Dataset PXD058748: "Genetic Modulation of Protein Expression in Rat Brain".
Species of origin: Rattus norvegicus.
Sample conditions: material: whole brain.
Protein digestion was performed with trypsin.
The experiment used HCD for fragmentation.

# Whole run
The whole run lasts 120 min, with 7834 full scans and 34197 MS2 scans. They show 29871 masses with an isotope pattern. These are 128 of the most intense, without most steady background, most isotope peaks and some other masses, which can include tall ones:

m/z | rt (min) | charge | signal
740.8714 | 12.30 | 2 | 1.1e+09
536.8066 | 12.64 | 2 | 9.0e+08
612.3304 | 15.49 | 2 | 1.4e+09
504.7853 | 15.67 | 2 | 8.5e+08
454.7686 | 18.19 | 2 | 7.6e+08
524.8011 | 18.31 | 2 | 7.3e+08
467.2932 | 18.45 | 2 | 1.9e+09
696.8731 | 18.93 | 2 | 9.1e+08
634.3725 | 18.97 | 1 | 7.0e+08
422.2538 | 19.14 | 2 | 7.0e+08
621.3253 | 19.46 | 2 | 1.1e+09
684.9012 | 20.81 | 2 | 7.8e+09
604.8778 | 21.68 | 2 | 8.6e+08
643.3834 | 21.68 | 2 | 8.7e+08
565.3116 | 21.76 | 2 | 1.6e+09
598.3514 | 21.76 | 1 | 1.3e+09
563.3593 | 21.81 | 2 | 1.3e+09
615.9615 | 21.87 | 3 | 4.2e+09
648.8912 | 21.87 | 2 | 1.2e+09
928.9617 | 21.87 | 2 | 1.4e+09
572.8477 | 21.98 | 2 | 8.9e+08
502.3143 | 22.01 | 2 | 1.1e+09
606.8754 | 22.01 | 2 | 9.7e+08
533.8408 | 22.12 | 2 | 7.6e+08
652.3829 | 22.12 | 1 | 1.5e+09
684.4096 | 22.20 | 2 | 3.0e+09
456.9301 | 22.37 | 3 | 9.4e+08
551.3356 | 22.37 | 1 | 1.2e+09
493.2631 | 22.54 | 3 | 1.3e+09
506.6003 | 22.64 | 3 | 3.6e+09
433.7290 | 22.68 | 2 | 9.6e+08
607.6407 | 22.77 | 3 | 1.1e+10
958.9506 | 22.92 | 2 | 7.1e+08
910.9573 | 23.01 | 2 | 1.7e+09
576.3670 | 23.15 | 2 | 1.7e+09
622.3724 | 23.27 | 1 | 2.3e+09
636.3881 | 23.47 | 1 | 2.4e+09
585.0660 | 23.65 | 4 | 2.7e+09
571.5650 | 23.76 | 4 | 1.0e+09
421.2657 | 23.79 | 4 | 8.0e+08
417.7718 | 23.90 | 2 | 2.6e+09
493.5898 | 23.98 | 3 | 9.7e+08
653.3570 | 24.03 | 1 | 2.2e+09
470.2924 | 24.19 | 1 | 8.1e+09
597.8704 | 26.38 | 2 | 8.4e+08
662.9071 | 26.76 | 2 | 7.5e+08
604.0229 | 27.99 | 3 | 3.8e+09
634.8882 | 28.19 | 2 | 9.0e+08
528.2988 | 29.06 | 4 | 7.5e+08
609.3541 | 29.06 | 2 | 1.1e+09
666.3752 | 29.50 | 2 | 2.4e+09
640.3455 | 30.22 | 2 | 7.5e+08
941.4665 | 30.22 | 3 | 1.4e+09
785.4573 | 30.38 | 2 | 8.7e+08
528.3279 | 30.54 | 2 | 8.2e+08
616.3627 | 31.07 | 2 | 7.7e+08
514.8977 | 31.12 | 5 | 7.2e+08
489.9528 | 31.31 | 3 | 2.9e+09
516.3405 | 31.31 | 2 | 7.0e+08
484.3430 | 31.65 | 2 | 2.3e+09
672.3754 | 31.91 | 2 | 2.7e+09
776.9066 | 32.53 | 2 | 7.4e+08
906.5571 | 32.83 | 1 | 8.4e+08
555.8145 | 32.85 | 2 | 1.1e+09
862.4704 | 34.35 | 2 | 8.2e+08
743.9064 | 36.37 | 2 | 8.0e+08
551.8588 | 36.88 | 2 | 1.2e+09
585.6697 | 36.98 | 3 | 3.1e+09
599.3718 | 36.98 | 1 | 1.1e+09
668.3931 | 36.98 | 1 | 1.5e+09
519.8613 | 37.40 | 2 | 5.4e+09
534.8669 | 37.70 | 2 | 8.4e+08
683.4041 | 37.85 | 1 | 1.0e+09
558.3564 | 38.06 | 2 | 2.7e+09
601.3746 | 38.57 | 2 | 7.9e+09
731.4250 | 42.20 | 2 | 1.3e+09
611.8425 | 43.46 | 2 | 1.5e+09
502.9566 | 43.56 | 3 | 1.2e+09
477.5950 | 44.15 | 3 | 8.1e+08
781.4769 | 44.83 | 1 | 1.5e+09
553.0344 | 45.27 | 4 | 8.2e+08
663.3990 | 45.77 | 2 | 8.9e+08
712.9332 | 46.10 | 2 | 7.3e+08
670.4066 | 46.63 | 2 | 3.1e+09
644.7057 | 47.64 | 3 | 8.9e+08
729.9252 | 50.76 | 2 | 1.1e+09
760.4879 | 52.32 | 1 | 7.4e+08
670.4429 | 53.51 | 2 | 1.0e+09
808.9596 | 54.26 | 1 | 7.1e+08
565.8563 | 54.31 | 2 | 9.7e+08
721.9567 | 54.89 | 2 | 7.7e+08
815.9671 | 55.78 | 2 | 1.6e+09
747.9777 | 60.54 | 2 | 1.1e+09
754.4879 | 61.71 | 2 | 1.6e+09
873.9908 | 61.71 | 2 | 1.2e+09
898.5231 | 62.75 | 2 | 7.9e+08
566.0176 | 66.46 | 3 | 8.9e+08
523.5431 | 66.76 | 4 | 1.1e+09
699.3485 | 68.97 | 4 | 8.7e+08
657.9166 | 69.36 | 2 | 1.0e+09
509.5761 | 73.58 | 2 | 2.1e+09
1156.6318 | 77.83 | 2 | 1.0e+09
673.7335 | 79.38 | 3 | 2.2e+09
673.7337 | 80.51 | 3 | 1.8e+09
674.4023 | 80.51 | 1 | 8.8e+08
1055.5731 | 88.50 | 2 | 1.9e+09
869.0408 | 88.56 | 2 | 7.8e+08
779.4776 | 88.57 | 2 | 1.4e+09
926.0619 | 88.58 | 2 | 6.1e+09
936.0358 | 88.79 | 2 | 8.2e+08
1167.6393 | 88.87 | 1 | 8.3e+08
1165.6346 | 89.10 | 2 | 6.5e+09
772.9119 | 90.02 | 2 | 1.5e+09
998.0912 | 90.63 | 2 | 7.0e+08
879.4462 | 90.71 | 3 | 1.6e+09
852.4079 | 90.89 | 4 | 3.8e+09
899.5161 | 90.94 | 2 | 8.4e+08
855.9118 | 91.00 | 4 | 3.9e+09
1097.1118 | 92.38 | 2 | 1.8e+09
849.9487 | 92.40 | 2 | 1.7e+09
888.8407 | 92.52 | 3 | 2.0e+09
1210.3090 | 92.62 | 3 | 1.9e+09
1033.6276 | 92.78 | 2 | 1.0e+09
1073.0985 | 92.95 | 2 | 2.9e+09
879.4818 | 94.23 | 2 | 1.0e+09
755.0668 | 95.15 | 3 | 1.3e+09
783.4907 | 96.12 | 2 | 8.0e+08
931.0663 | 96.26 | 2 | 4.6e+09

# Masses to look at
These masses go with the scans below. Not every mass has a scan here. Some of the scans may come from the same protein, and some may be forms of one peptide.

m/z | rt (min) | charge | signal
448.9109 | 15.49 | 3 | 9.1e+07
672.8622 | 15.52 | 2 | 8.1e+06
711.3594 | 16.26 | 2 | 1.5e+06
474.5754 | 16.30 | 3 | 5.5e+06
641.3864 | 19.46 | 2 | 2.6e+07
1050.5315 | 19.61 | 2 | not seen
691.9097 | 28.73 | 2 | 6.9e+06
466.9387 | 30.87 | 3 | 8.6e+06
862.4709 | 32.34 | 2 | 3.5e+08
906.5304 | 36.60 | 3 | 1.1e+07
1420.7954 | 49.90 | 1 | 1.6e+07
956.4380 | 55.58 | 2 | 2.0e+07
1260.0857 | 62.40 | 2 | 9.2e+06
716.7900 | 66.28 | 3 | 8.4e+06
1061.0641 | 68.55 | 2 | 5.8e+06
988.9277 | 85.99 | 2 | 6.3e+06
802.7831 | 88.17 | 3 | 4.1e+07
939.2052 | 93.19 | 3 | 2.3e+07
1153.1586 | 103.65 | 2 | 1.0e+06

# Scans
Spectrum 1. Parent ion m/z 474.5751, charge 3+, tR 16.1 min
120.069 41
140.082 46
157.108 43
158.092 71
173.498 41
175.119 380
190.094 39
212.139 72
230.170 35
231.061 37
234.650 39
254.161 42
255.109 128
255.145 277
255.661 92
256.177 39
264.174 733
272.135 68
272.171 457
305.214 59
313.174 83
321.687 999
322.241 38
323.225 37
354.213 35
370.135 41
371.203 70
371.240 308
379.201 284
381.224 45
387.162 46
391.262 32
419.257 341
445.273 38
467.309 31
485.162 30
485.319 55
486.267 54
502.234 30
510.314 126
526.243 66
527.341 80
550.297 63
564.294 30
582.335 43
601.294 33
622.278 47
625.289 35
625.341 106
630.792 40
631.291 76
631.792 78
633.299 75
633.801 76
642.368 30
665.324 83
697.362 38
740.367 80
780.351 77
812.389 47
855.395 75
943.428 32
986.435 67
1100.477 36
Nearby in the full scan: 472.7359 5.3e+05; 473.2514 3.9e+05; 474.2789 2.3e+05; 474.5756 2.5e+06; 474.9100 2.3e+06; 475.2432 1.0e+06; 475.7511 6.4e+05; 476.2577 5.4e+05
Candidates, best first: {"[TMTpro]-NMDDDRVPR": "confident"}
Source protein: Eukaryotic translation initiation factor 3 subunit A (Eif3a, Q1JU68)
Peak annotations:
120.069 41 none
140.082 46 none
157.108 43 y1-H2O
158.092 71 y1-NH3
173.498 41 none
175.119 380 y1
190.094 39 none
212.139 72 none
230.170 35 none
231.061 37 internal DD
234.650 39 none
254.161 42 y2-H2O
255.109 128 none
255.145 277 y2-NH3
255.661 92 y4-NH3++
256.177 39 internal RV
264.174 733 y4++
272.135 68 internal DR
272.171 457 y2
305.214 59 whole tag
313.174 83 y5-NH3++
321.687 999 y5++
322.241 38 none
323.225 37 none
354.213 35 y3-NH3
370.135 41 none
371.203 70 internal DRV
371.240 308 y3
379.201 284 y6++
381.224 45 none
387.162 46 internal DDR
391.262 32 a1
419.257 341 b1
445.273 38 none
467.309 31 none
485.162 30 none
485.319 55 none
486.267 54 none
502.234 30 y8++
510.314 126 y4-NH3
526.243 66 b6++
527.341 80 y4
550.297 63 b2
564.294 30 none
582.335 43 none
601.294 33 none
622.278 47 none
625.289 35 none
625.341 106 y5-NH3
630.792 40 none
631.291 76 none
631.792 78 none
633.299 75 none
633.801 76 none
642.368 30 y5
665.324 83 b3
697.362 38 none
740.367 80 y6-NH3
780.351 77 b4
812.389 47 none
855.395 75 y7-NH3
943.428 32 none
986.435 67 y8-NH3
1100.477 36 none

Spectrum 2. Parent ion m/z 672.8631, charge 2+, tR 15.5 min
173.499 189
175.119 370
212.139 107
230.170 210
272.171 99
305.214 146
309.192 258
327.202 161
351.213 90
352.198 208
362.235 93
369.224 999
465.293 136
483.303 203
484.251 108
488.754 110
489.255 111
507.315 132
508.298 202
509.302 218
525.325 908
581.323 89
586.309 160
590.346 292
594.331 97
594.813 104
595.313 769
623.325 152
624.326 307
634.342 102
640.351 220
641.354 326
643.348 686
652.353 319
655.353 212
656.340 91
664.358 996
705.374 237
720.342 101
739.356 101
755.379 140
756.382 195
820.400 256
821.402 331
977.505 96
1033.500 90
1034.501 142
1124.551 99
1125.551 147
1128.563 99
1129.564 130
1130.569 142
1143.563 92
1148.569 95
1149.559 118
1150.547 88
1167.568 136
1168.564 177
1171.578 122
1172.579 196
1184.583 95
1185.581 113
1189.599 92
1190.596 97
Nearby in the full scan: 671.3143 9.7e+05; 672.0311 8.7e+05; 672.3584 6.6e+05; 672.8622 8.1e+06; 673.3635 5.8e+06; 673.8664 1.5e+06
Candidates, best first: {"[TMTpro]-GLDDDRPPR": "confident"}
Source protein: Eukaryotic translation initiation factor 3 subunit A (Eif3a, Q1JU68)
Peak annotations:
173.499 189 none
175.119 370 y1
212.139 107 none
230.170 210 none
272.171 99 y2
305.214 146 whole tag
309.192 258 none
327.202 161 none
351.213 90 y3-H2O
352.198 208 y3-NH3
362.235 93 b1
369.224 999 y3
465.293 136 none
483.303 203 none
484.251 108 none
488.754 110 b6++
489.255 111 b6++ isotope
507.315 132 y4-H2O
508.298 202 y4-NH3
509.302 218 none
525.325 908 y4
581.323 89 none
586.309 160 none
590.346 292 b3
594.331 97 none
594.813 104 none
595.313 769 none
623.325 152 y5-NH3
624.326 307 none
634.342 102 none
640.351 220 y5
641.354 326 none
643.348 686 none
652.353 319 none
655.353 212 none
656.340 91 none
664.358 996 none
705.374 237 b4
720.342 101 none
739.356 101 none
755.379 140 y6
756.382 195 none
820.400 256 b5
821.402 331 none
977.505 96 none
1033.500 90 none
1034.501 142 none
1124.551 99 none
1125.551 147 none
1128.563 99 none
1129.564 130 none
1130.569 142 none
1143.563 92 none
1148.569 95 none
1149.559 118 none
1150.547 88 none
1167.568 136 none
1168.564 177 none
1171.578 122 none
1172.579 196 none
1184.583 95 none
1185.581 113 none
1189.599 92 none
1190.596 97 none

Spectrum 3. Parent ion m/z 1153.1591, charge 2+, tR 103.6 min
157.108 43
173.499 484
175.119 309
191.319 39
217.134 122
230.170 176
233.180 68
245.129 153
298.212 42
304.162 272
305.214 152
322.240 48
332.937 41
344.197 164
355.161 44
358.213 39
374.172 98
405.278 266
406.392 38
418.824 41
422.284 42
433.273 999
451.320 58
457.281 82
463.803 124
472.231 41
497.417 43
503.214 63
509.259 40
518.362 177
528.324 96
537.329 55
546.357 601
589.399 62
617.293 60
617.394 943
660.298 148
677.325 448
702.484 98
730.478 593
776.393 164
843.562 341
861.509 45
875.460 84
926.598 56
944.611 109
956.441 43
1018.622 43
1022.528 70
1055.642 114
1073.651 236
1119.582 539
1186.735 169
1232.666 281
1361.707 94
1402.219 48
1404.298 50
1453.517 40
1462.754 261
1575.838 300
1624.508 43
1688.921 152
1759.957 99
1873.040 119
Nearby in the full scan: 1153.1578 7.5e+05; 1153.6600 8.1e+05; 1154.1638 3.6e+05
Candidates, best first: {"[TMTpro]-QLAILTELPFVVPFEER": "confident"}
Source protein: Ubiquitin-protein ligase E3C (Ube3c, D3ZHB7)
Peak annotations:
157.108 43 y1-H2O
173.499 484 none
175.119 309 y1
191.319 39 none
217.134 122 internal PF-CO
230.170 176 none
233.180 68 none
245.129 153 internal PF
298.212 42 internal LAI
304.162 272 y2
305.214 152 whole tag
322.240 48 none
332.937 41 none
344.197 164 internal PFV
355.161 44 none
358.213 39 internal LPF
374.172 98 internal PFE
405.278 266 a1
406.392 38 none
418.824 41 none
422.284 42 none
433.273 999 b1
451.320 58 none
457.281 82 internal LPFV
463.803 124 none
472.231 41 none
497.417 43 none
503.214 63 internal PFEE
509.259 40 none
518.362 177 a2
528.324 96 none
537.329 55 none
546.357 601 b2
589.399 62 a3
617.293 60 none
617.394 943 b3
660.298 148 y5-NH3
677.325 448 y5
702.484 98 a4
730.478 593 b4
776.393 164 y6
843.562 341 b5
861.509 45 none
875.460 84 y7
926.598 56 b6-H2O
944.611 109 b6
956.441 43 none
1018.622 43 none
1022.528 70 y8
1055.642 114 b7-H2O
1073.651 236 b7
1119.582 539 y9
1186.735 169 b8
1232.666 281 y10
1361.707 94 y11
1402.219 48 none
1404.298 50 none
1453.517 40 none
1462.754 261 y12
1575.838 300 y13
1624.508 43 none
1688.921 152 y14
1759.957 99 y15
1873.040 119 y16

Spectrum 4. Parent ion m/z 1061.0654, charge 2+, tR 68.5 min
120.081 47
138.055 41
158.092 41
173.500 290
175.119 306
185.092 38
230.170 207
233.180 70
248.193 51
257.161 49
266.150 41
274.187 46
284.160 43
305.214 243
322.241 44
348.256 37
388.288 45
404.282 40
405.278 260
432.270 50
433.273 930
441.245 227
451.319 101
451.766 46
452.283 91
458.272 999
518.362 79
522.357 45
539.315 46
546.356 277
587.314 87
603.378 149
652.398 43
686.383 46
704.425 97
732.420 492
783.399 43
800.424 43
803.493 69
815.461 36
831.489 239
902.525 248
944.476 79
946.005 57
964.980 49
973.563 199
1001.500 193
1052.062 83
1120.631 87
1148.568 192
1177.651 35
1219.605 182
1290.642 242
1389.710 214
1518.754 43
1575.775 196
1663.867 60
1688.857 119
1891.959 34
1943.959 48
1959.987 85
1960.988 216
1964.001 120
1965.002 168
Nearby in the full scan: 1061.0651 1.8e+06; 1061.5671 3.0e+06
Candidates, best first: {"[TMTpro]-QLGEVAAFGGSNVEPSVR": "confident"}
Source protein: Dystrophin-related protein 2 (Drp2, Q9EPA0)
Peak annotations:
120.081 47 immonium F
138.055 41 none
158.092 41 y1-NH3
173.500 290 none
175.119 306 y1
185.092 38 internal PS
230.170 207 none
233.180 70 none
248.193 51 none
257.161 49 y2-NH3
266.150 41 internal PSV-H2O
274.187 46 y2
284.160 43 internal PSV
305.214 243 whole tag
322.241 44 none
348.256 37 none
388.288 45 none
404.282 40 none
405.278 260 a1
432.270 50 none
433.273 930 b1
441.245 227 y4-NH3
451.319 101 none
451.766 46 none
452.283 91 none
458.272 999 y4
518.362 79 a2
522.357 45 none
539.315 46 none
546.356 277 b2
587.314 87 y5
603.378 149 b3
652.398 43 none
686.383 46 y6
704.425 97 a4
732.420 492 b4
783.399 43 y7-NH3
800.424 43 y7
803.493 69 a5
815.461 36 none
831.489 239 b5
902.525 248 b6
944.476 79 y9
946.005 57 none
964.980 49 none
973.563 199 b7
1001.500 193 y10
1052.062 83 precursor-H2O++
1120.631 87 b8
1148.568 192 y11
1177.651 35 b9
1219.605 182 y12
1290.642 242 y13
1389.710 214 y14
1518.754 43 y15
1575.775 196 y16
1663.867 60 b14
1688.857 119 y17
1891.959 34 none
1943.959 48 none
1959.987 85 none
1960.988 216 none
1964.001 120 none
1965.002 168 none

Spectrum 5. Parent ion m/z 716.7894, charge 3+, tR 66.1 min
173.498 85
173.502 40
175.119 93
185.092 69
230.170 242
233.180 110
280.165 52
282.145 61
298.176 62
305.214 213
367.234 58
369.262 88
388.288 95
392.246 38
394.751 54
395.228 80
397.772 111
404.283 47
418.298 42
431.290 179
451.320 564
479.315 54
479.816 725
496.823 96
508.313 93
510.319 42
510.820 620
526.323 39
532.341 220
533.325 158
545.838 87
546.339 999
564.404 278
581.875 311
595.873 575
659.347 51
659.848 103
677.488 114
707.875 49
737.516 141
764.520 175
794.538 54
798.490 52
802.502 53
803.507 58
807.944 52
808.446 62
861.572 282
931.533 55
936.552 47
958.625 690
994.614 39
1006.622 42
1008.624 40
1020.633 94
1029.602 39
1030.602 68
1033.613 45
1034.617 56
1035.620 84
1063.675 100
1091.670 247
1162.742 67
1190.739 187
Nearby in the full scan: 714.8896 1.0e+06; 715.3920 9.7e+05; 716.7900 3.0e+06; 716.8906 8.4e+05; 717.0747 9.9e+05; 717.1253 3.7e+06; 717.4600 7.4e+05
Candidates, best first: {"[TMTpro]-K[TMTpro]GPEAVPPSLLK[TMTpro]": "confident"}
Source protein: Focadhesin (Focad, F1LU27)
Peak annotations:
173.498 85 none
173.502 40 none
175.119 93 none
185.092 69 internal PS
230.170 242 none
233.180 110 none
280.165 52 internal PSL-H2O
282.145 61 internal PPS
298.176 62 internal PSL
305.214 213 whole tag
367.234 58 none
369.262 88 b1++
388.288 95 none
392.246 38 none
394.751 54 none
395.228 80 internal PPSL
397.772 111 b2++
404.283 47 none
418.298 42 none
431.290 179 y5++
451.320 564 y1
479.315 54 none
479.816 725 y6++
496.823 96 none
508.313 93 internal PPSLL
510.319 42 none
510.820 620 b4++
526.323 39 none
532.341 220 none
533.325 158 none
545.838 87 none
546.339 999 b5++
564.404 278 y2
581.875 311 none
595.873 575 b6++
659.347 51 none
659.848 103 none
677.488 114 y3
707.875 49 none
737.516 141 b1
764.520 175 y4
794.538 54 b2
798.490 52 none
802.502 53 none
803.507 58 none
807.944 52 none
808.446 62 none
861.572 282 y5
931.533 55 none
936.552 47 none
958.625 690 y6
994.614 39 none
1006.622 42 none
1008.624 40 none
1020.633 94 b4
1029.602 39 none
1030.602 68 none
1033.613 45 none
1034.617 56 none
1035.620 84 none
1063.675 100 a5
1091.670 247 b5
1162.742 67 a6
1190.739 187 b6

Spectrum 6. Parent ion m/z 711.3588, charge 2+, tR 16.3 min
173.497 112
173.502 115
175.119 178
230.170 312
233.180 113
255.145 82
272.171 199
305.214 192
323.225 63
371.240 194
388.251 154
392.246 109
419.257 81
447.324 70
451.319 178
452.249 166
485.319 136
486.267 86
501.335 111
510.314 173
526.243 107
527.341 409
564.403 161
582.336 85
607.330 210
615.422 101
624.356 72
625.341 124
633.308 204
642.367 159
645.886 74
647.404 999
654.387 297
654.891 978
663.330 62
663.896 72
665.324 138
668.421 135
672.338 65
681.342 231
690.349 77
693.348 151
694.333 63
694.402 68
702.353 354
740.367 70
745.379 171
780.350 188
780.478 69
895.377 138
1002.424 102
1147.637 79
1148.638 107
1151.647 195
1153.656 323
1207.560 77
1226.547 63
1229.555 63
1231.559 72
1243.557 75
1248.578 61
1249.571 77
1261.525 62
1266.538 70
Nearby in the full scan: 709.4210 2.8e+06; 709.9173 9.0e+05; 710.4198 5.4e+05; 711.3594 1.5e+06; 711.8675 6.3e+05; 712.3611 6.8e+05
The same neutral mass as scan 1, in a different charge state and at about the same time. Recurring here: that scan's b3, b4, b6++, y1, y2, y3, y4 and y5.
Candidates, best first: {"[TMTpro]-NMDDDRVPR": "confident"}
Source protein: Eukaryotic translation initiation factor 3 subunit A (Eif3a, Q1JU68)
Peak annotations:
173.497 112 none
173.502 115 none
175.119 178 y1
230.170 312 none
233.180 113 none
255.145 82 y2-NH3
272.171 199 y2
305.214 192 whole tag
323.225 63 none
371.240 194 y3
388.251 154 none
392.246 109 none
419.257 81 b1
447.324 70 none
451.319 178 none
452.249 166 none
485.319 136 none
486.267 86 none
501.335 111 none
510.314 173 y4-NH3
526.243 107 b6++
527.341 409 y4
564.403 161 none
582.336 85 none
607.330 210 none
615.422 101 none
624.356 72 y5-H2O
625.341 124 y5-NH3
633.308 204 none
642.367 159 y5
645.886 74 none
647.404 999 none
654.387 297 none
654.891 978 none
663.330 62 none
663.896 72 none
665.324 138 b3
668.421 135 none
672.338 65 none
681.342 231 none
690.349 77 none
693.348 151 none
694.333 63 none
694.402 68 none
702.353 354 precursor-H2O++
740.367 70 y6-NH3
745.379 171 none
780.350 188 b4
780.478 69 none
895.377 138 b5
1002.424 102 none
1147.637 79 none
1148.638 107 none
1151.647 195 none
1153.656 323 none
1207.560 77 none
1226.547 63 none
1229.555 63 none
1231.559 72 none
1243.557 75 none
1248.578 61 none
1249.571 77 none
1261.525 62 none
1266.538 70 none

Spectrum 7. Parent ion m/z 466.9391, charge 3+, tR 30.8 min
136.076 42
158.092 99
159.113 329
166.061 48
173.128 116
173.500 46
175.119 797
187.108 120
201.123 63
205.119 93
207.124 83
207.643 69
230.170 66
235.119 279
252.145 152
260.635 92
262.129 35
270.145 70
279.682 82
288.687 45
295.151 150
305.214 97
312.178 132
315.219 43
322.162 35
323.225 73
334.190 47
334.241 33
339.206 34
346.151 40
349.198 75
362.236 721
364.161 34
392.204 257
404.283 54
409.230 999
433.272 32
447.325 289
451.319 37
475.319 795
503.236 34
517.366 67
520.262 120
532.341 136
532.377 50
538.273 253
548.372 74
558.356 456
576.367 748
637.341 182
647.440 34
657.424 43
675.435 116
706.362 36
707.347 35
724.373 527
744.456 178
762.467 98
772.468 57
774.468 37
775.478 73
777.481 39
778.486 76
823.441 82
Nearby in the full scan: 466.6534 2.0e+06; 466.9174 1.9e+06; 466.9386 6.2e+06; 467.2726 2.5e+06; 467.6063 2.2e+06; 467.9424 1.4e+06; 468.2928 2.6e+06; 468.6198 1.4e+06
Candidates, best first: {"[TMTpro]-GITVSVEPHR": "confident"}
Source protein: RCG32973 (Fbll1, A6HDI9)
Peak annotations:
136.076 42 none
158.092 99 y1-NH3
159.113 329 internal VS-CO
166.061 48 none
173.128 116 internal TV-CO
173.500 46 none
175.119 797 y1
187.108 120 internal VS
201.123 63 internal TV
205.119 93 y3++
207.124 83 internal PH-CO
207.643 69 none
230.170 66 none
235.119 279 internal PH
252.145 152 none
260.635 92 y4-H2O++
262.129 35 none
270.145 70 none
279.682 82 none
288.687 45 none
295.151 150 y2-NH3
305.214 97 whole tag
312.178 132 y2
315.219 43 none
322.162 35 none
323.225 73 none
334.190 47 none
334.241 33 a1
339.206 34 none
346.151 40 internal EPH-H2O
349.198 75 none
362.236 721 b1
364.161 34 internal EPH
392.204 257 y3-NH3
404.283 54 none
409.230 999 y3
433.272 32 none
447.325 289 a2
451.319 37 none
475.319 795 b2
503.236 34 none
517.366 67 none
520.262 120 y4-H2O
532.341 136 none
532.377 50 none
538.273 253 y4
548.372 74 a3
558.356 456 b3-H2O
576.367 748 b3
637.341 182 y5
647.440 34 a4
657.424 43 b4-H2O
675.435 116 b4
706.362 36 y6-H2O
707.347 35 y6-NH3
724.373 527 y6
744.456 178 b5-H2O
762.467 98 b5
772.468 57 none
774.468 37 none
775.478 73 none
777.481 39 none
778.486 76 none
823.441 82 y7

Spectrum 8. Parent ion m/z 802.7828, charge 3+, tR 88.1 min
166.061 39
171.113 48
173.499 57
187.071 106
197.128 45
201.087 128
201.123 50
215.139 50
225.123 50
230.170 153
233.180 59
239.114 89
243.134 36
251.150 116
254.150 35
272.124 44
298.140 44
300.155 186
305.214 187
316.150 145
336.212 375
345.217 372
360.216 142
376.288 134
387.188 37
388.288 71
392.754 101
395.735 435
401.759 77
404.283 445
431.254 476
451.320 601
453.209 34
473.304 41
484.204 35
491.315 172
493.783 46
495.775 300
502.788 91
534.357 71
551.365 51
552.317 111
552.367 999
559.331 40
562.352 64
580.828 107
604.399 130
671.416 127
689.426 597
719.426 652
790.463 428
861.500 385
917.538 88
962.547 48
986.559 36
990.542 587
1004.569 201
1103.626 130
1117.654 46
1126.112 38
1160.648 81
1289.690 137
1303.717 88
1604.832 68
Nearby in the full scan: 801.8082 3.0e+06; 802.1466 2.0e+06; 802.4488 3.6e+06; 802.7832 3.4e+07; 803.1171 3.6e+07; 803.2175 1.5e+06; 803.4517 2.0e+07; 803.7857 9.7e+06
Candidates, best first: {"[TMTpro]-VSLDAAELGEISDIHTK[TMTpro]": "confident"}
Source protein: Serine/threonine-protein kinase TBK1 (Tbk1, D4A7D3)
Peak annotations:
166.061 39 none
171.113 48 internal LG
173.499 57 none
187.071 106 internal DA
197.128 45 none
201.087 128 internal AE
201.123 50 internal SL
215.139 50 internal EL-CO
225.123 50 internal EL-H2O
230.170 153 none
233.180 59 none
239.114 89 internal HT
243.134 36 internal EL
251.150 116 internal IH
254.150 35 none
272.124 44 internal AAE
298.140 44 internal SLD-H2O
300.155 186 internal LDA
305.214 187 whole tag
316.150 145 internal SLD
336.212 375 y3-H2O++
345.217 372 y3++
360.216 142 none
376.288 134 a1
387.188 37 internal SLDA
388.288 71 none
392.754 101 y4-H2O++
395.735 435 none
401.759 77 y4++
404.283 445 b1
431.254 476 none
451.320 601 y1
453.209 34 internal SDIH
473.304 41 b2-H2O
484.204 35 none
491.315 172 b2
493.783 46 y6-H2O++
495.775 300 none
502.788 91 y6++
534.357 71 y2-H2O
551.365 51 none
552.317 111 none
552.367 999 y2
559.331 40 y7++
562.352 64 none
580.828 107 none
604.399 130 b3
671.416 127 y3-H2O
689.426 597 y3
719.426 652 b4
790.463 428 b5
861.500 385 b6
917.538 88 y5
962.547 48 a7
986.559 36 y6-H2O
990.542 587 b7
1004.569 201 y6
1103.626 130 b8
1117.654 46 y7
1126.112 38 none
1160.648 81 b9
1289.690 137 b10
1303.717 88 y9
1604.832 68 b13

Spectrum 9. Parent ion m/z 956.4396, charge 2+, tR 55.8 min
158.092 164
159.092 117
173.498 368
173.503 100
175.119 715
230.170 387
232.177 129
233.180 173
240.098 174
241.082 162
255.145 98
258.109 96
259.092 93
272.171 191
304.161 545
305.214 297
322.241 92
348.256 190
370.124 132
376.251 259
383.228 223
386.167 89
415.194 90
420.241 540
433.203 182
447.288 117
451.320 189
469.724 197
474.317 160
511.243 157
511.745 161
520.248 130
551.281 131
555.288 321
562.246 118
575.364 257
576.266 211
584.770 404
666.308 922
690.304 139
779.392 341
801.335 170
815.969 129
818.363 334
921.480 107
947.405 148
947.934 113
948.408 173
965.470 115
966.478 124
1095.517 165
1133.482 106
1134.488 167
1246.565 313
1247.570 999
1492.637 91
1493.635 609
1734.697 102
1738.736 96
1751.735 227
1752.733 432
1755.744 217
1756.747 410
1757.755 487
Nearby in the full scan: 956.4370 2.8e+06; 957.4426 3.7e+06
Candidates, best first: {"[TMTpro]-DMDLWEQQEEER": "confident"}
Source protein: Eukaryotic translation initiation factor 3 subunit A (Eif3a, Q1JU68)
Peak annotations:
158.092 164 y1-NH3
159.092 117 immonium W
173.498 368 none
173.503 100 none
175.119 715 y1
230.170 387 none
232.177 129 none
233.180 173 none
240.098 174 none
241.082 162 none
255.145 98 none
258.109 96 none
259.092 93 none
272.171 191 none
304.161 545 y2
305.214 297 whole tag
322.241 92 none
348.256 190 none
370.124 132 none
376.251 259 none
383.228 223 none
386.167 89 internal EQQ
415.194 90 y3-H2O
420.241 540 b1
433.203 182 y3
447.288 117 none
451.320 189 none
469.724 197 none
474.317 160 none
511.243 157 none
511.745 161 none
520.248 130 none
551.281 131 b2
555.288 321 none
562.246 118 y4
575.364 257 none
576.266 211 none
584.770 404 none
666.308 922 b3
690.304 139 y5
779.392 341 b4
801.335 170 y6-NH3
815.969 129 none
818.363 334 y6
921.480 107 none
947.405 148 y7
947.934 113 precursor-NH3++
948.408 173 y7 isotope
965.470 115 b5
966.478 124 b5 isotope
1095.517 165 none
1133.482 106 y8
1134.488 167 none
1246.565 313 y9
1247.570 999 none
1492.637 91 y11
1493.635 609 none
1734.697 102 none
1738.736 96 none
1751.735 227 none
1752.733 432 none
1755.744 217 none
1756.747 410 none
1757.755 487 none

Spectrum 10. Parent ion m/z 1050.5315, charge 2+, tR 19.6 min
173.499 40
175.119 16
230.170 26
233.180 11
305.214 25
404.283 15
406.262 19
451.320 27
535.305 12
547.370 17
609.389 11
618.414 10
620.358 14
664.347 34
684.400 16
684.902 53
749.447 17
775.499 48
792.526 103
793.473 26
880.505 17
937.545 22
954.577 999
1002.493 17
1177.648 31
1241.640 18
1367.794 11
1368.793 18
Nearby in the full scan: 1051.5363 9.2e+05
Candidates, best first: {"[TMTpro]-TEEPSGAEDSPSGTK[TMTpro]": "fairly confident"}
Source protein: C3H1-type domain-containing protein (Zc3h11a, A0ABK0LL44)
Peak annotations:
173.499 40 none
175.119 16 none
230.170 26 none
233.180 11 none
305.214 25 whole tag
404.283 15 none
406.262 19 b1
451.320 27 y1
535.305 12 b2
547.370 17 none
609.389 11 y3
618.414 10 none
620.358 14 none
664.347 34 b3
684.400 16 none
684.902 53 none
749.447 17 none
775.499 48 none
792.526 103 none
793.473 26 y5
880.505 17 y6
937.545 22 none
954.577 999 none
1002.493 17 none
1177.648 31 none
1241.640 18 none
1367.794 11 none
1368.793 18 none

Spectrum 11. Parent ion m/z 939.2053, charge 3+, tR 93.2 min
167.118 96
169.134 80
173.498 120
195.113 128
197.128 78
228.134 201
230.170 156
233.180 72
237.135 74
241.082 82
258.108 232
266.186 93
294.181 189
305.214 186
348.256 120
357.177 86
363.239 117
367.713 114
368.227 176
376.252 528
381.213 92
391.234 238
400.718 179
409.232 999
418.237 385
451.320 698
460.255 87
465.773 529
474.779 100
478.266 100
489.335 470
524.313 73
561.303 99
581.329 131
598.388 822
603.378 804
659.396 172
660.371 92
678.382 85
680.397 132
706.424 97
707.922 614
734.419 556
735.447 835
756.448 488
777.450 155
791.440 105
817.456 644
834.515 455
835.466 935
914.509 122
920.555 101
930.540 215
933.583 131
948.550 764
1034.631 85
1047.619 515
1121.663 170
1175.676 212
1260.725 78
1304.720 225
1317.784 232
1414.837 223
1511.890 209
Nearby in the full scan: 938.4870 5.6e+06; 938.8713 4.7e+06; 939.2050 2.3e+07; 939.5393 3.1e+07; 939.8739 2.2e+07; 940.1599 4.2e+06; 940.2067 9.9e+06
Candidates, best first: {"[TMTpro]-ALNMTLVQEPPPVSTVVHFK[TMTpro]": "confident"}
Source protein: Tensin 3 (Tns3, A0A8I6A502)
Peak annotations:
167.118 96 internal PP-CO
169.134 80 internal PV-CO
173.498 120 none
195.113 128 internal PP
197.128 78 internal PV
228.134 201 internal LN
230.170 156 none
233.180 72 none
237.135 74 internal VH
241.082 82 none
258.108 232 internal QE
266.186 93 none
294.181 189 internal PPV
305.214 186 whole tag
348.256 120 a1
357.177 86 internal VQE
363.239 117 none
367.713 114 none
368.227 176 y3++
376.252 528 b1
381.213 92 internal PPVS
391.234 238 internal PPPV
400.718 179 none
409.232 999 none
418.237 385 none
451.320 698 y1
460.255 87 none
465.773 529 none
474.779 100 none
478.266 100 internal PPPVS
489.335 470 b2
524.313 73 none
561.303 99 none
581.329 131 internal PPVSTV
598.388 822 y2
603.378 804 b3
659.396 172 y9++
660.371 92 none
678.382 85 none
680.397 132 none
706.424 97 a4
707.922 614 y10++
734.419 556 b4
735.447 835 y3
756.448 488 y11++
777.450 155 none
791.440 105 none
817.456 644 b5-H2O
834.515 455 y4
835.466 935 b5
914.509 122 none
920.555 101 a6
930.540 215 b6-H2O
933.583 131 y5
948.550 764 b6
1034.631 85 y6
1047.619 515 b7
1121.663 170 y7
1175.676 212 b8
1260.725 78 none
1304.720 225 b9
1317.784 232 y9
1414.837 223 y10
1511.890 209 y11

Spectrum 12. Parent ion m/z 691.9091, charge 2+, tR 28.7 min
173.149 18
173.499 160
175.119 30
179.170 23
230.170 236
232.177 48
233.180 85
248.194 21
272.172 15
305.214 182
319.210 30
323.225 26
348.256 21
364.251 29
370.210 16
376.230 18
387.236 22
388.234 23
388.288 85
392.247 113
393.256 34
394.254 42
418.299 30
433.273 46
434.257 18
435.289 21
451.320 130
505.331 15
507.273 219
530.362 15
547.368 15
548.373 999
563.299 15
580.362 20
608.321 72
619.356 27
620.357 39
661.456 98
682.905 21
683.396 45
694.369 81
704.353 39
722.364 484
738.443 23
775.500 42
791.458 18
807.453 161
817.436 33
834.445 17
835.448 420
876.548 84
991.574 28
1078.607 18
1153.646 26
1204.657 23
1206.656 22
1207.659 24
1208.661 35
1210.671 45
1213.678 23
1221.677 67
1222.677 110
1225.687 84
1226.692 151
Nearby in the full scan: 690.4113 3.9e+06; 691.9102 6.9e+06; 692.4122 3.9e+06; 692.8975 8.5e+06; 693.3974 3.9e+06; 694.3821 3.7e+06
Candidates, best first: {"[TMTpro]-SDTNLPK[TMTpro]": "confident"}
Source protein: Cytoplasmic dynein 2 heavy chain 1 (Dync2h1, Q9JJ79)
Peak annotations:
173.149 18 none
173.499 160 none
175.119 30 none
179.170 23 none
230.170 236 none
232.177 48 none
233.180 85 none
248.194 21 none
272.172 15 none
305.214 182 whole tag
319.210 30 none
323.225 26 none
348.256 21 none
364.251 29 a1
370.210 16 none
376.230 18 none
387.236 22 none
388.234 23 none
388.288 85 none
392.247 113 b1
393.256 34 none
394.254 42 none
418.299 30 none
433.273 46 none
434.257 18 none
435.289 21 none
451.320 130 y1
505.331 15 none
507.273 219 b2
530.362 15 y2-H2O
547.368 15 none
548.373 999 y2
563.299 15 none
580.362 20 none
608.321 72 b3
619.356 27 none
620.357 39 none
661.456 98 y3
682.905 21 precursor-H2O++
683.396 45 precursor-NH3++
694.369 81 a4
704.353 39 b4-H2O
722.364 484 b4
738.443 23 none
775.500 42 y4
791.458 18 none
807.453 161 a5
817.436 33 b5-H2O
834.445 17 none
835.448 420 b5
876.548 84 y5
991.574 28 y6
1078.607 18 none
1153.646 26 none
1204.657 23 none
1206.656 22 none
1207.659 24 none
1208.661 35 none
1210.671 45 none
1213.678 23 none
1221.677 67 none
1222.677 110 none
1225.687 84 none
1226.692 151 none

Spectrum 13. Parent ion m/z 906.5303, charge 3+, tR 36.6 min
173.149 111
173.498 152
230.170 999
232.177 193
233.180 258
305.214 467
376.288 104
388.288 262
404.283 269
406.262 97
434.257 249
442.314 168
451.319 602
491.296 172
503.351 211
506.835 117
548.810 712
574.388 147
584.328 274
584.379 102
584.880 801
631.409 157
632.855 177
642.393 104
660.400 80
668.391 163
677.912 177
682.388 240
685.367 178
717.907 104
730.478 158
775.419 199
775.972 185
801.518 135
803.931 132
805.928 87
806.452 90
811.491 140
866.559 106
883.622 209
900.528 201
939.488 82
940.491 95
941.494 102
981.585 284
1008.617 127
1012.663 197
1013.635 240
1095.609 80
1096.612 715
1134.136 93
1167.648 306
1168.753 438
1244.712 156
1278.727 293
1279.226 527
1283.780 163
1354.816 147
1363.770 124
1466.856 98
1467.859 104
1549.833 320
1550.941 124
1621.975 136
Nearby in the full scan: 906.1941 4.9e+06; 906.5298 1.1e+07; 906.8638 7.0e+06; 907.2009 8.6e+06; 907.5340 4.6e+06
Candidates, best first: {"[TMTpro]-EK[TMTpro]DDAPVADGVEK[TMTpro]K[TMTpro]": "confident"}
Source protein: Neuromodulin (Gap43, P07936)
Peak annotations:
173.149 111 none
173.498 152 none
230.170 999 none
232.177 193 none
233.180 258 none
305.214 467 whole tag
376.288 104 none
388.288 262 none
404.283 269 none
406.262 97 a1
434.257 249 b1
442.314 168 y2++
451.319 602 y1
491.296 172 b3++
503.351 211 none
506.835 117 y3++
548.810 712 b4++
574.388 147 none
584.328 274 b5++
584.379 102 none
584.880 801 y5++
631.409 157 none
632.855 177 b6++
642.393 104 y6++
660.400 80 none
668.391 163 none
677.912 177 y7++
682.388 240 b7++
685.367 178 none
717.907 104 b8++
730.478 158 none
775.419 199 b9++
775.972 185 y9++
801.518 135 none
803.931 132 b10++
805.928 87 none
806.452 90 none
811.491 140 y10++
866.559 106 b2
883.622 209 y2
900.528 201 precursor-H2O+++
939.488 82 none
940.491 95 none
941.494 102 none
981.585 284 b3
1008.617 127 none
1012.663 197 y3
1013.635 240 none
1095.609 80 none
1096.612 715 b4
1134.136 93 b13++
1167.648 306 b5
1168.753 438 y5
1244.712 156 none
1278.727 293 none
1279.226 527 none
1283.780 163 y6
1354.816 147 y7
1363.770 124 b7
1466.856 98 none
1467.859 104 none
1549.833 320 b9
1550.941 124 y9
1621.975 136 y10

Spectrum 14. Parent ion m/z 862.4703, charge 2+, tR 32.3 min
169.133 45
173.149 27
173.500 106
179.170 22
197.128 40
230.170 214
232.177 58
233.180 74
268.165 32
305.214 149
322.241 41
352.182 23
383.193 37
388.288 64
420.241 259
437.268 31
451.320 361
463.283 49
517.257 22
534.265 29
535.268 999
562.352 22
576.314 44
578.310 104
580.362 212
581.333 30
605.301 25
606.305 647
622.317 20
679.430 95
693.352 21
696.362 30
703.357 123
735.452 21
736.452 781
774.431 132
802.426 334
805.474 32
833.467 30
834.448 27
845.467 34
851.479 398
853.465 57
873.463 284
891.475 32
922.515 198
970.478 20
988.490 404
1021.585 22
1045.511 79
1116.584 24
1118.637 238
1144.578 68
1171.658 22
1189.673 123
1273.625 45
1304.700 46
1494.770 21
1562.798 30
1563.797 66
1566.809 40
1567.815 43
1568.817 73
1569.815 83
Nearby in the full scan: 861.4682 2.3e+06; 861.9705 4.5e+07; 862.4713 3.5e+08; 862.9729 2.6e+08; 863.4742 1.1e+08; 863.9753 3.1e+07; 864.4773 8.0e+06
Candidates, best first: {"[TMTpro]-DDAPVADGVEK[TMTpro]": "confident"}
Source protein: Neuromodulin (Gap43, P07936)
Peak annotations:
169.133 45 internal PV-CO
173.149 27 none
173.500 106 none
179.170 22 none
197.128 40 internal PV
230.170 214 none
232.177 58 none
233.180 74 none
268.165 32 internal APV
305.214 149 whole tag
322.241 41 none
352.182 23 none
383.193 37 internal DAPV
388.288 64 none
420.241 259 b1
437.268 31 none
451.320 361 y1
463.283 49 none
517.257 22 b2-H2O
534.265 29 none
535.268 999 b2
562.352 22 y2-H2O
576.314 44 none
578.310 104 a3
580.362 212 y2
581.333 30 none
605.301 25 none
606.305 647 b3
622.317 20 none
679.430 95 y3
693.352 21 none
696.362 30 none
703.357 123 b4
735.452 21 none
736.452 781 y4
774.431 132 a5
802.426 334 b5
805.474 32 none
833.467 30 y5-H2O
834.448 27 y5-NH3
845.467 34 a6
851.479 398 y5
853.465 57 precursor-H2O++
873.463 284 b6
891.475 32 none
922.515 198 y6
970.478 20 b7-H2O
988.490 404 b7
1021.585 22 y7
1045.511 79 b8
1116.584 24 a9
1118.637 238 y8
1144.578 68 b9
1171.658 22 y9-H2O
1189.673 123 y9
1273.625 45 b10
1304.700 46 y10
1494.770 21 none
1562.798 30 none
1563.797 66 none
1566.809 40 none
1567.815 43 none
1568.817 73 none
1569.815 83 none

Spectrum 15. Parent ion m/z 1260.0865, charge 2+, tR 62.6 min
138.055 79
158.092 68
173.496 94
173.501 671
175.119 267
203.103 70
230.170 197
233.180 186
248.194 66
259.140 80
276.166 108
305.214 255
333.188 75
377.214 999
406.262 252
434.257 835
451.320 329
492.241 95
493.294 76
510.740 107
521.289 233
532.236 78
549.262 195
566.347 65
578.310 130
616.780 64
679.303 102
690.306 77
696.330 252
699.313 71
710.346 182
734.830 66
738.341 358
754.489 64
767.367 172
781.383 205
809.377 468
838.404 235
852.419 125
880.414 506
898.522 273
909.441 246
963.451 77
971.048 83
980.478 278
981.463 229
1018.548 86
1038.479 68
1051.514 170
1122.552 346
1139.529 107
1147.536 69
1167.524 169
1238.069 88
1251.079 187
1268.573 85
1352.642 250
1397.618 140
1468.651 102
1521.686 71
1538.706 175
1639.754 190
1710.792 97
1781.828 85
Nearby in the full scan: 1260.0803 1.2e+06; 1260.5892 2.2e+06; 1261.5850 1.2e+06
Candidates, best first: {"[TMTpro]-ESGC[Carbamidomethyl]AATGETEAAAAAAFGDTTR": "confident"}
Source protein: Family with sequence similarity 177, member A1 (Fam177a1, A0ABK0LN17)
Peak annotations:
138.055 79 none
158.092 68 y1-NH3
173.496 94 none
173.501 671 none
175.119 267 y1
203.103 70 internal TT
230.170 197 none
233.180 186 none
248.194 66 none
259.140 80 y2-NH3
276.166 108 y2
305.214 255 whole tag
333.188 75 none
377.214 999 y3
406.262 252 a1
434.257 835 b1
451.320 329 none
492.241 95 y4
493.294 76 a2
510.740 107 none
521.289 233 b2
532.236 78 y5-NH3
549.262 195 y5
566.347 65 none
578.310 130 b3
616.780 64 none
679.303 102 y6-NH3
690.306 77 none
696.330 252 y6
699.313 71 none
710.346 182 a4
734.830 66 none
738.341 358 b4
754.489 64 none
767.367 172 y7
781.383 205 a5
809.377 468 b5
838.404 235 y8
852.419 125 a6
880.414 506 b6
898.522 273 none
909.441 246 y9
963.451 77 b7-H2O
971.048 83 none
980.478 278 y10
981.463 229 b7
1018.548 86 none
1038.479 68 b8
1051.514 170 y11
1122.552 346 y12
1139.529 107 a9
1147.536 69 none
1167.524 169 b9
1238.069 88 none
1251.079 187 precursor-H2O++
1268.573 85 b10
1352.642 250 y14
1397.618 140 b11
1468.651 102 b12
1521.686 71 b13-H2O
1538.706 175 y16
1639.754 190 y17
1710.792 97 y18
1781.828 85 y19

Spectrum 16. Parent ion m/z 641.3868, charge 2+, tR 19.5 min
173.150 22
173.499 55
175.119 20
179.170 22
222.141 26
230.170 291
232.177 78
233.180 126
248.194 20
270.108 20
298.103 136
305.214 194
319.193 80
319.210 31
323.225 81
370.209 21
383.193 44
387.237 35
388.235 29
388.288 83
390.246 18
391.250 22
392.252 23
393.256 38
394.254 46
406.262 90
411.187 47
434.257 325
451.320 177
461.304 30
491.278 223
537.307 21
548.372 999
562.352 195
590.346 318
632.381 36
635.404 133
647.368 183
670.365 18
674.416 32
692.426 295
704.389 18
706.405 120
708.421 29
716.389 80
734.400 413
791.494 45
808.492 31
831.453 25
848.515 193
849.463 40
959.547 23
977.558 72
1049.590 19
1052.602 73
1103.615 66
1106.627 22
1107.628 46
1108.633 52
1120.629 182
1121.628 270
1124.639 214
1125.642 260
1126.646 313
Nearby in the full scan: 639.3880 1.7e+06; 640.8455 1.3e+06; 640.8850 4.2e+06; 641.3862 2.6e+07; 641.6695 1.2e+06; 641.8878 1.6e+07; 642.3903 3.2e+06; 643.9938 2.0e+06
Candidates, best first: {"[TMTpro]-EGVGSPK[TMTpro]": "confident"}
Source protein: E3 ubiquitin-protein ligase UBR4 (Ubr4, Q2TL32)
Peak annotations:
173.150 22 none
173.499 55 none
175.119 20 none
179.170 22 none
222.141 26 none
230.170 291 none
232.177 78 none
233.180 126 none
248.194 20 none
270.108 20 none
298.103 136 none
305.214 194 whole tag
319.193 80 none
319.210 31 none
323.225 81 none
370.209 21 none
383.193 44 none
387.237 35 none
388.235 29 none
388.288 83 none
390.246 18 none
391.250 22 none
392.252 23 none
393.256 38 none
394.254 46 none
406.262 90 a1
411.187 47 none
434.257 325 b1
451.320 177 y1
461.304 30 none
491.278 223 b2
537.307 21 none
548.372 999 y2
562.352 195 a3
590.346 318 b3
632.381 36 precursor-H2O++
635.404 133 y3
647.368 183 b4
670.365 18 none
674.416 32 y4-H2O
692.426 295 y4
704.389 18 none
706.405 120 a5
708.421 29 none
716.389 80 b5-H2O
734.400 413 b5
791.494 45 y5
808.492 31 none
831.453 25 b6
848.515 193 y6
849.463 40 none
959.547 23 none
977.558 72 none
1049.590 19 none
1052.602 73 none
1103.615 66 none
1106.627 22 none
1107.628 46 none
1108.633 52 none
1120.629 182 none
1121.628 270 none
1124.639 214 none
1125.642 260 none
1126.646 313 none

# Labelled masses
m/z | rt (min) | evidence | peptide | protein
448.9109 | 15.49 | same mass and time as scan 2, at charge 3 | [TMTpro]-GLDDDRPPR | Eif3a
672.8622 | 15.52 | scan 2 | [TMTpro]-GLDDDRPPR | Eif3a
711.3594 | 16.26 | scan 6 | [TMTpro]-NMDDDRVPR | Eif3a
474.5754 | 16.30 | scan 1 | [TMTpro]-NMDDDRVPR | Eif3a
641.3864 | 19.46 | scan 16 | [TMTpro]-EGVGSPK[TMTpro] | Ubr4
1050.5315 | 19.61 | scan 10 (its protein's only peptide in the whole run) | [TMTpro]-TEEPSGAEDSPSGTK[TMTpro] | Zc3h11a (rests on one peptide)
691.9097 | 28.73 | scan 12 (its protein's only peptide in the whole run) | [TMTpro]-SDTNLPK[TMTpro] | Dync2h1 (rests on one peptide)
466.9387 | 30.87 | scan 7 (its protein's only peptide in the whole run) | [TMTpro]-GITVSVEPHR | Fbll1 (rests on one peptide)
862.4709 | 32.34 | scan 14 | [TMTpro]-DDAPVADGVEK[TMTpro] | Gap43
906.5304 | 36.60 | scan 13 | [TMTpro]-EK[TMTpro]DDAPVADGVEK[TMTpro]K[TMTpro] | Gap43
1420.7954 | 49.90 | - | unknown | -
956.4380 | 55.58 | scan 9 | [TMTpro]-DMDLWEQQEEER | Eif3a
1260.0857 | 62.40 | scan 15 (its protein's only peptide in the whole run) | [TMTpro]-ESGC[Carbamidomethyl]AATGETEAAAAAAFGDTTR | Fam177a1 (rests on one peptide)
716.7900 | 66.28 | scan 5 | [TMTpro]-K[TMTpro]GPEAVPPSLLK[TMTpro] | Focad
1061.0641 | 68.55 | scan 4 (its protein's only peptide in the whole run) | [TMTpro]-QLGEVAAFGGSNVEPSVR | Drp2 (rests on one peptide)
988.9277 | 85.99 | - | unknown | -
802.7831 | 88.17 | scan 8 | [TMTpro]-VSLDAAELGEISDIHTK[TMTpro] | Tbk1
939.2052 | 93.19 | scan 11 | [TMTpro]-ALNMTLVQEPPPVSTVVHFK[TMTpro] | Tns3
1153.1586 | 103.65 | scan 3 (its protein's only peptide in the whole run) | [TMTpro]-QLAILTELPFVVPFEER | Ube3c (rests on one peptide)

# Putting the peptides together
- Scans 1, 2, 6 and 9: 3 peptides of Eukaryotic translation initiation factor 3 subunit A (Eif3a, Q1JU68). These scans cover residues 721-732, 1021-1029 and 1122-1130 of its 1354 residues.
- Scans 13 and 14: 2 peptides of Neuromodulin (Gap43, P07936). These scans cover residues 68-81 of its 226 residues.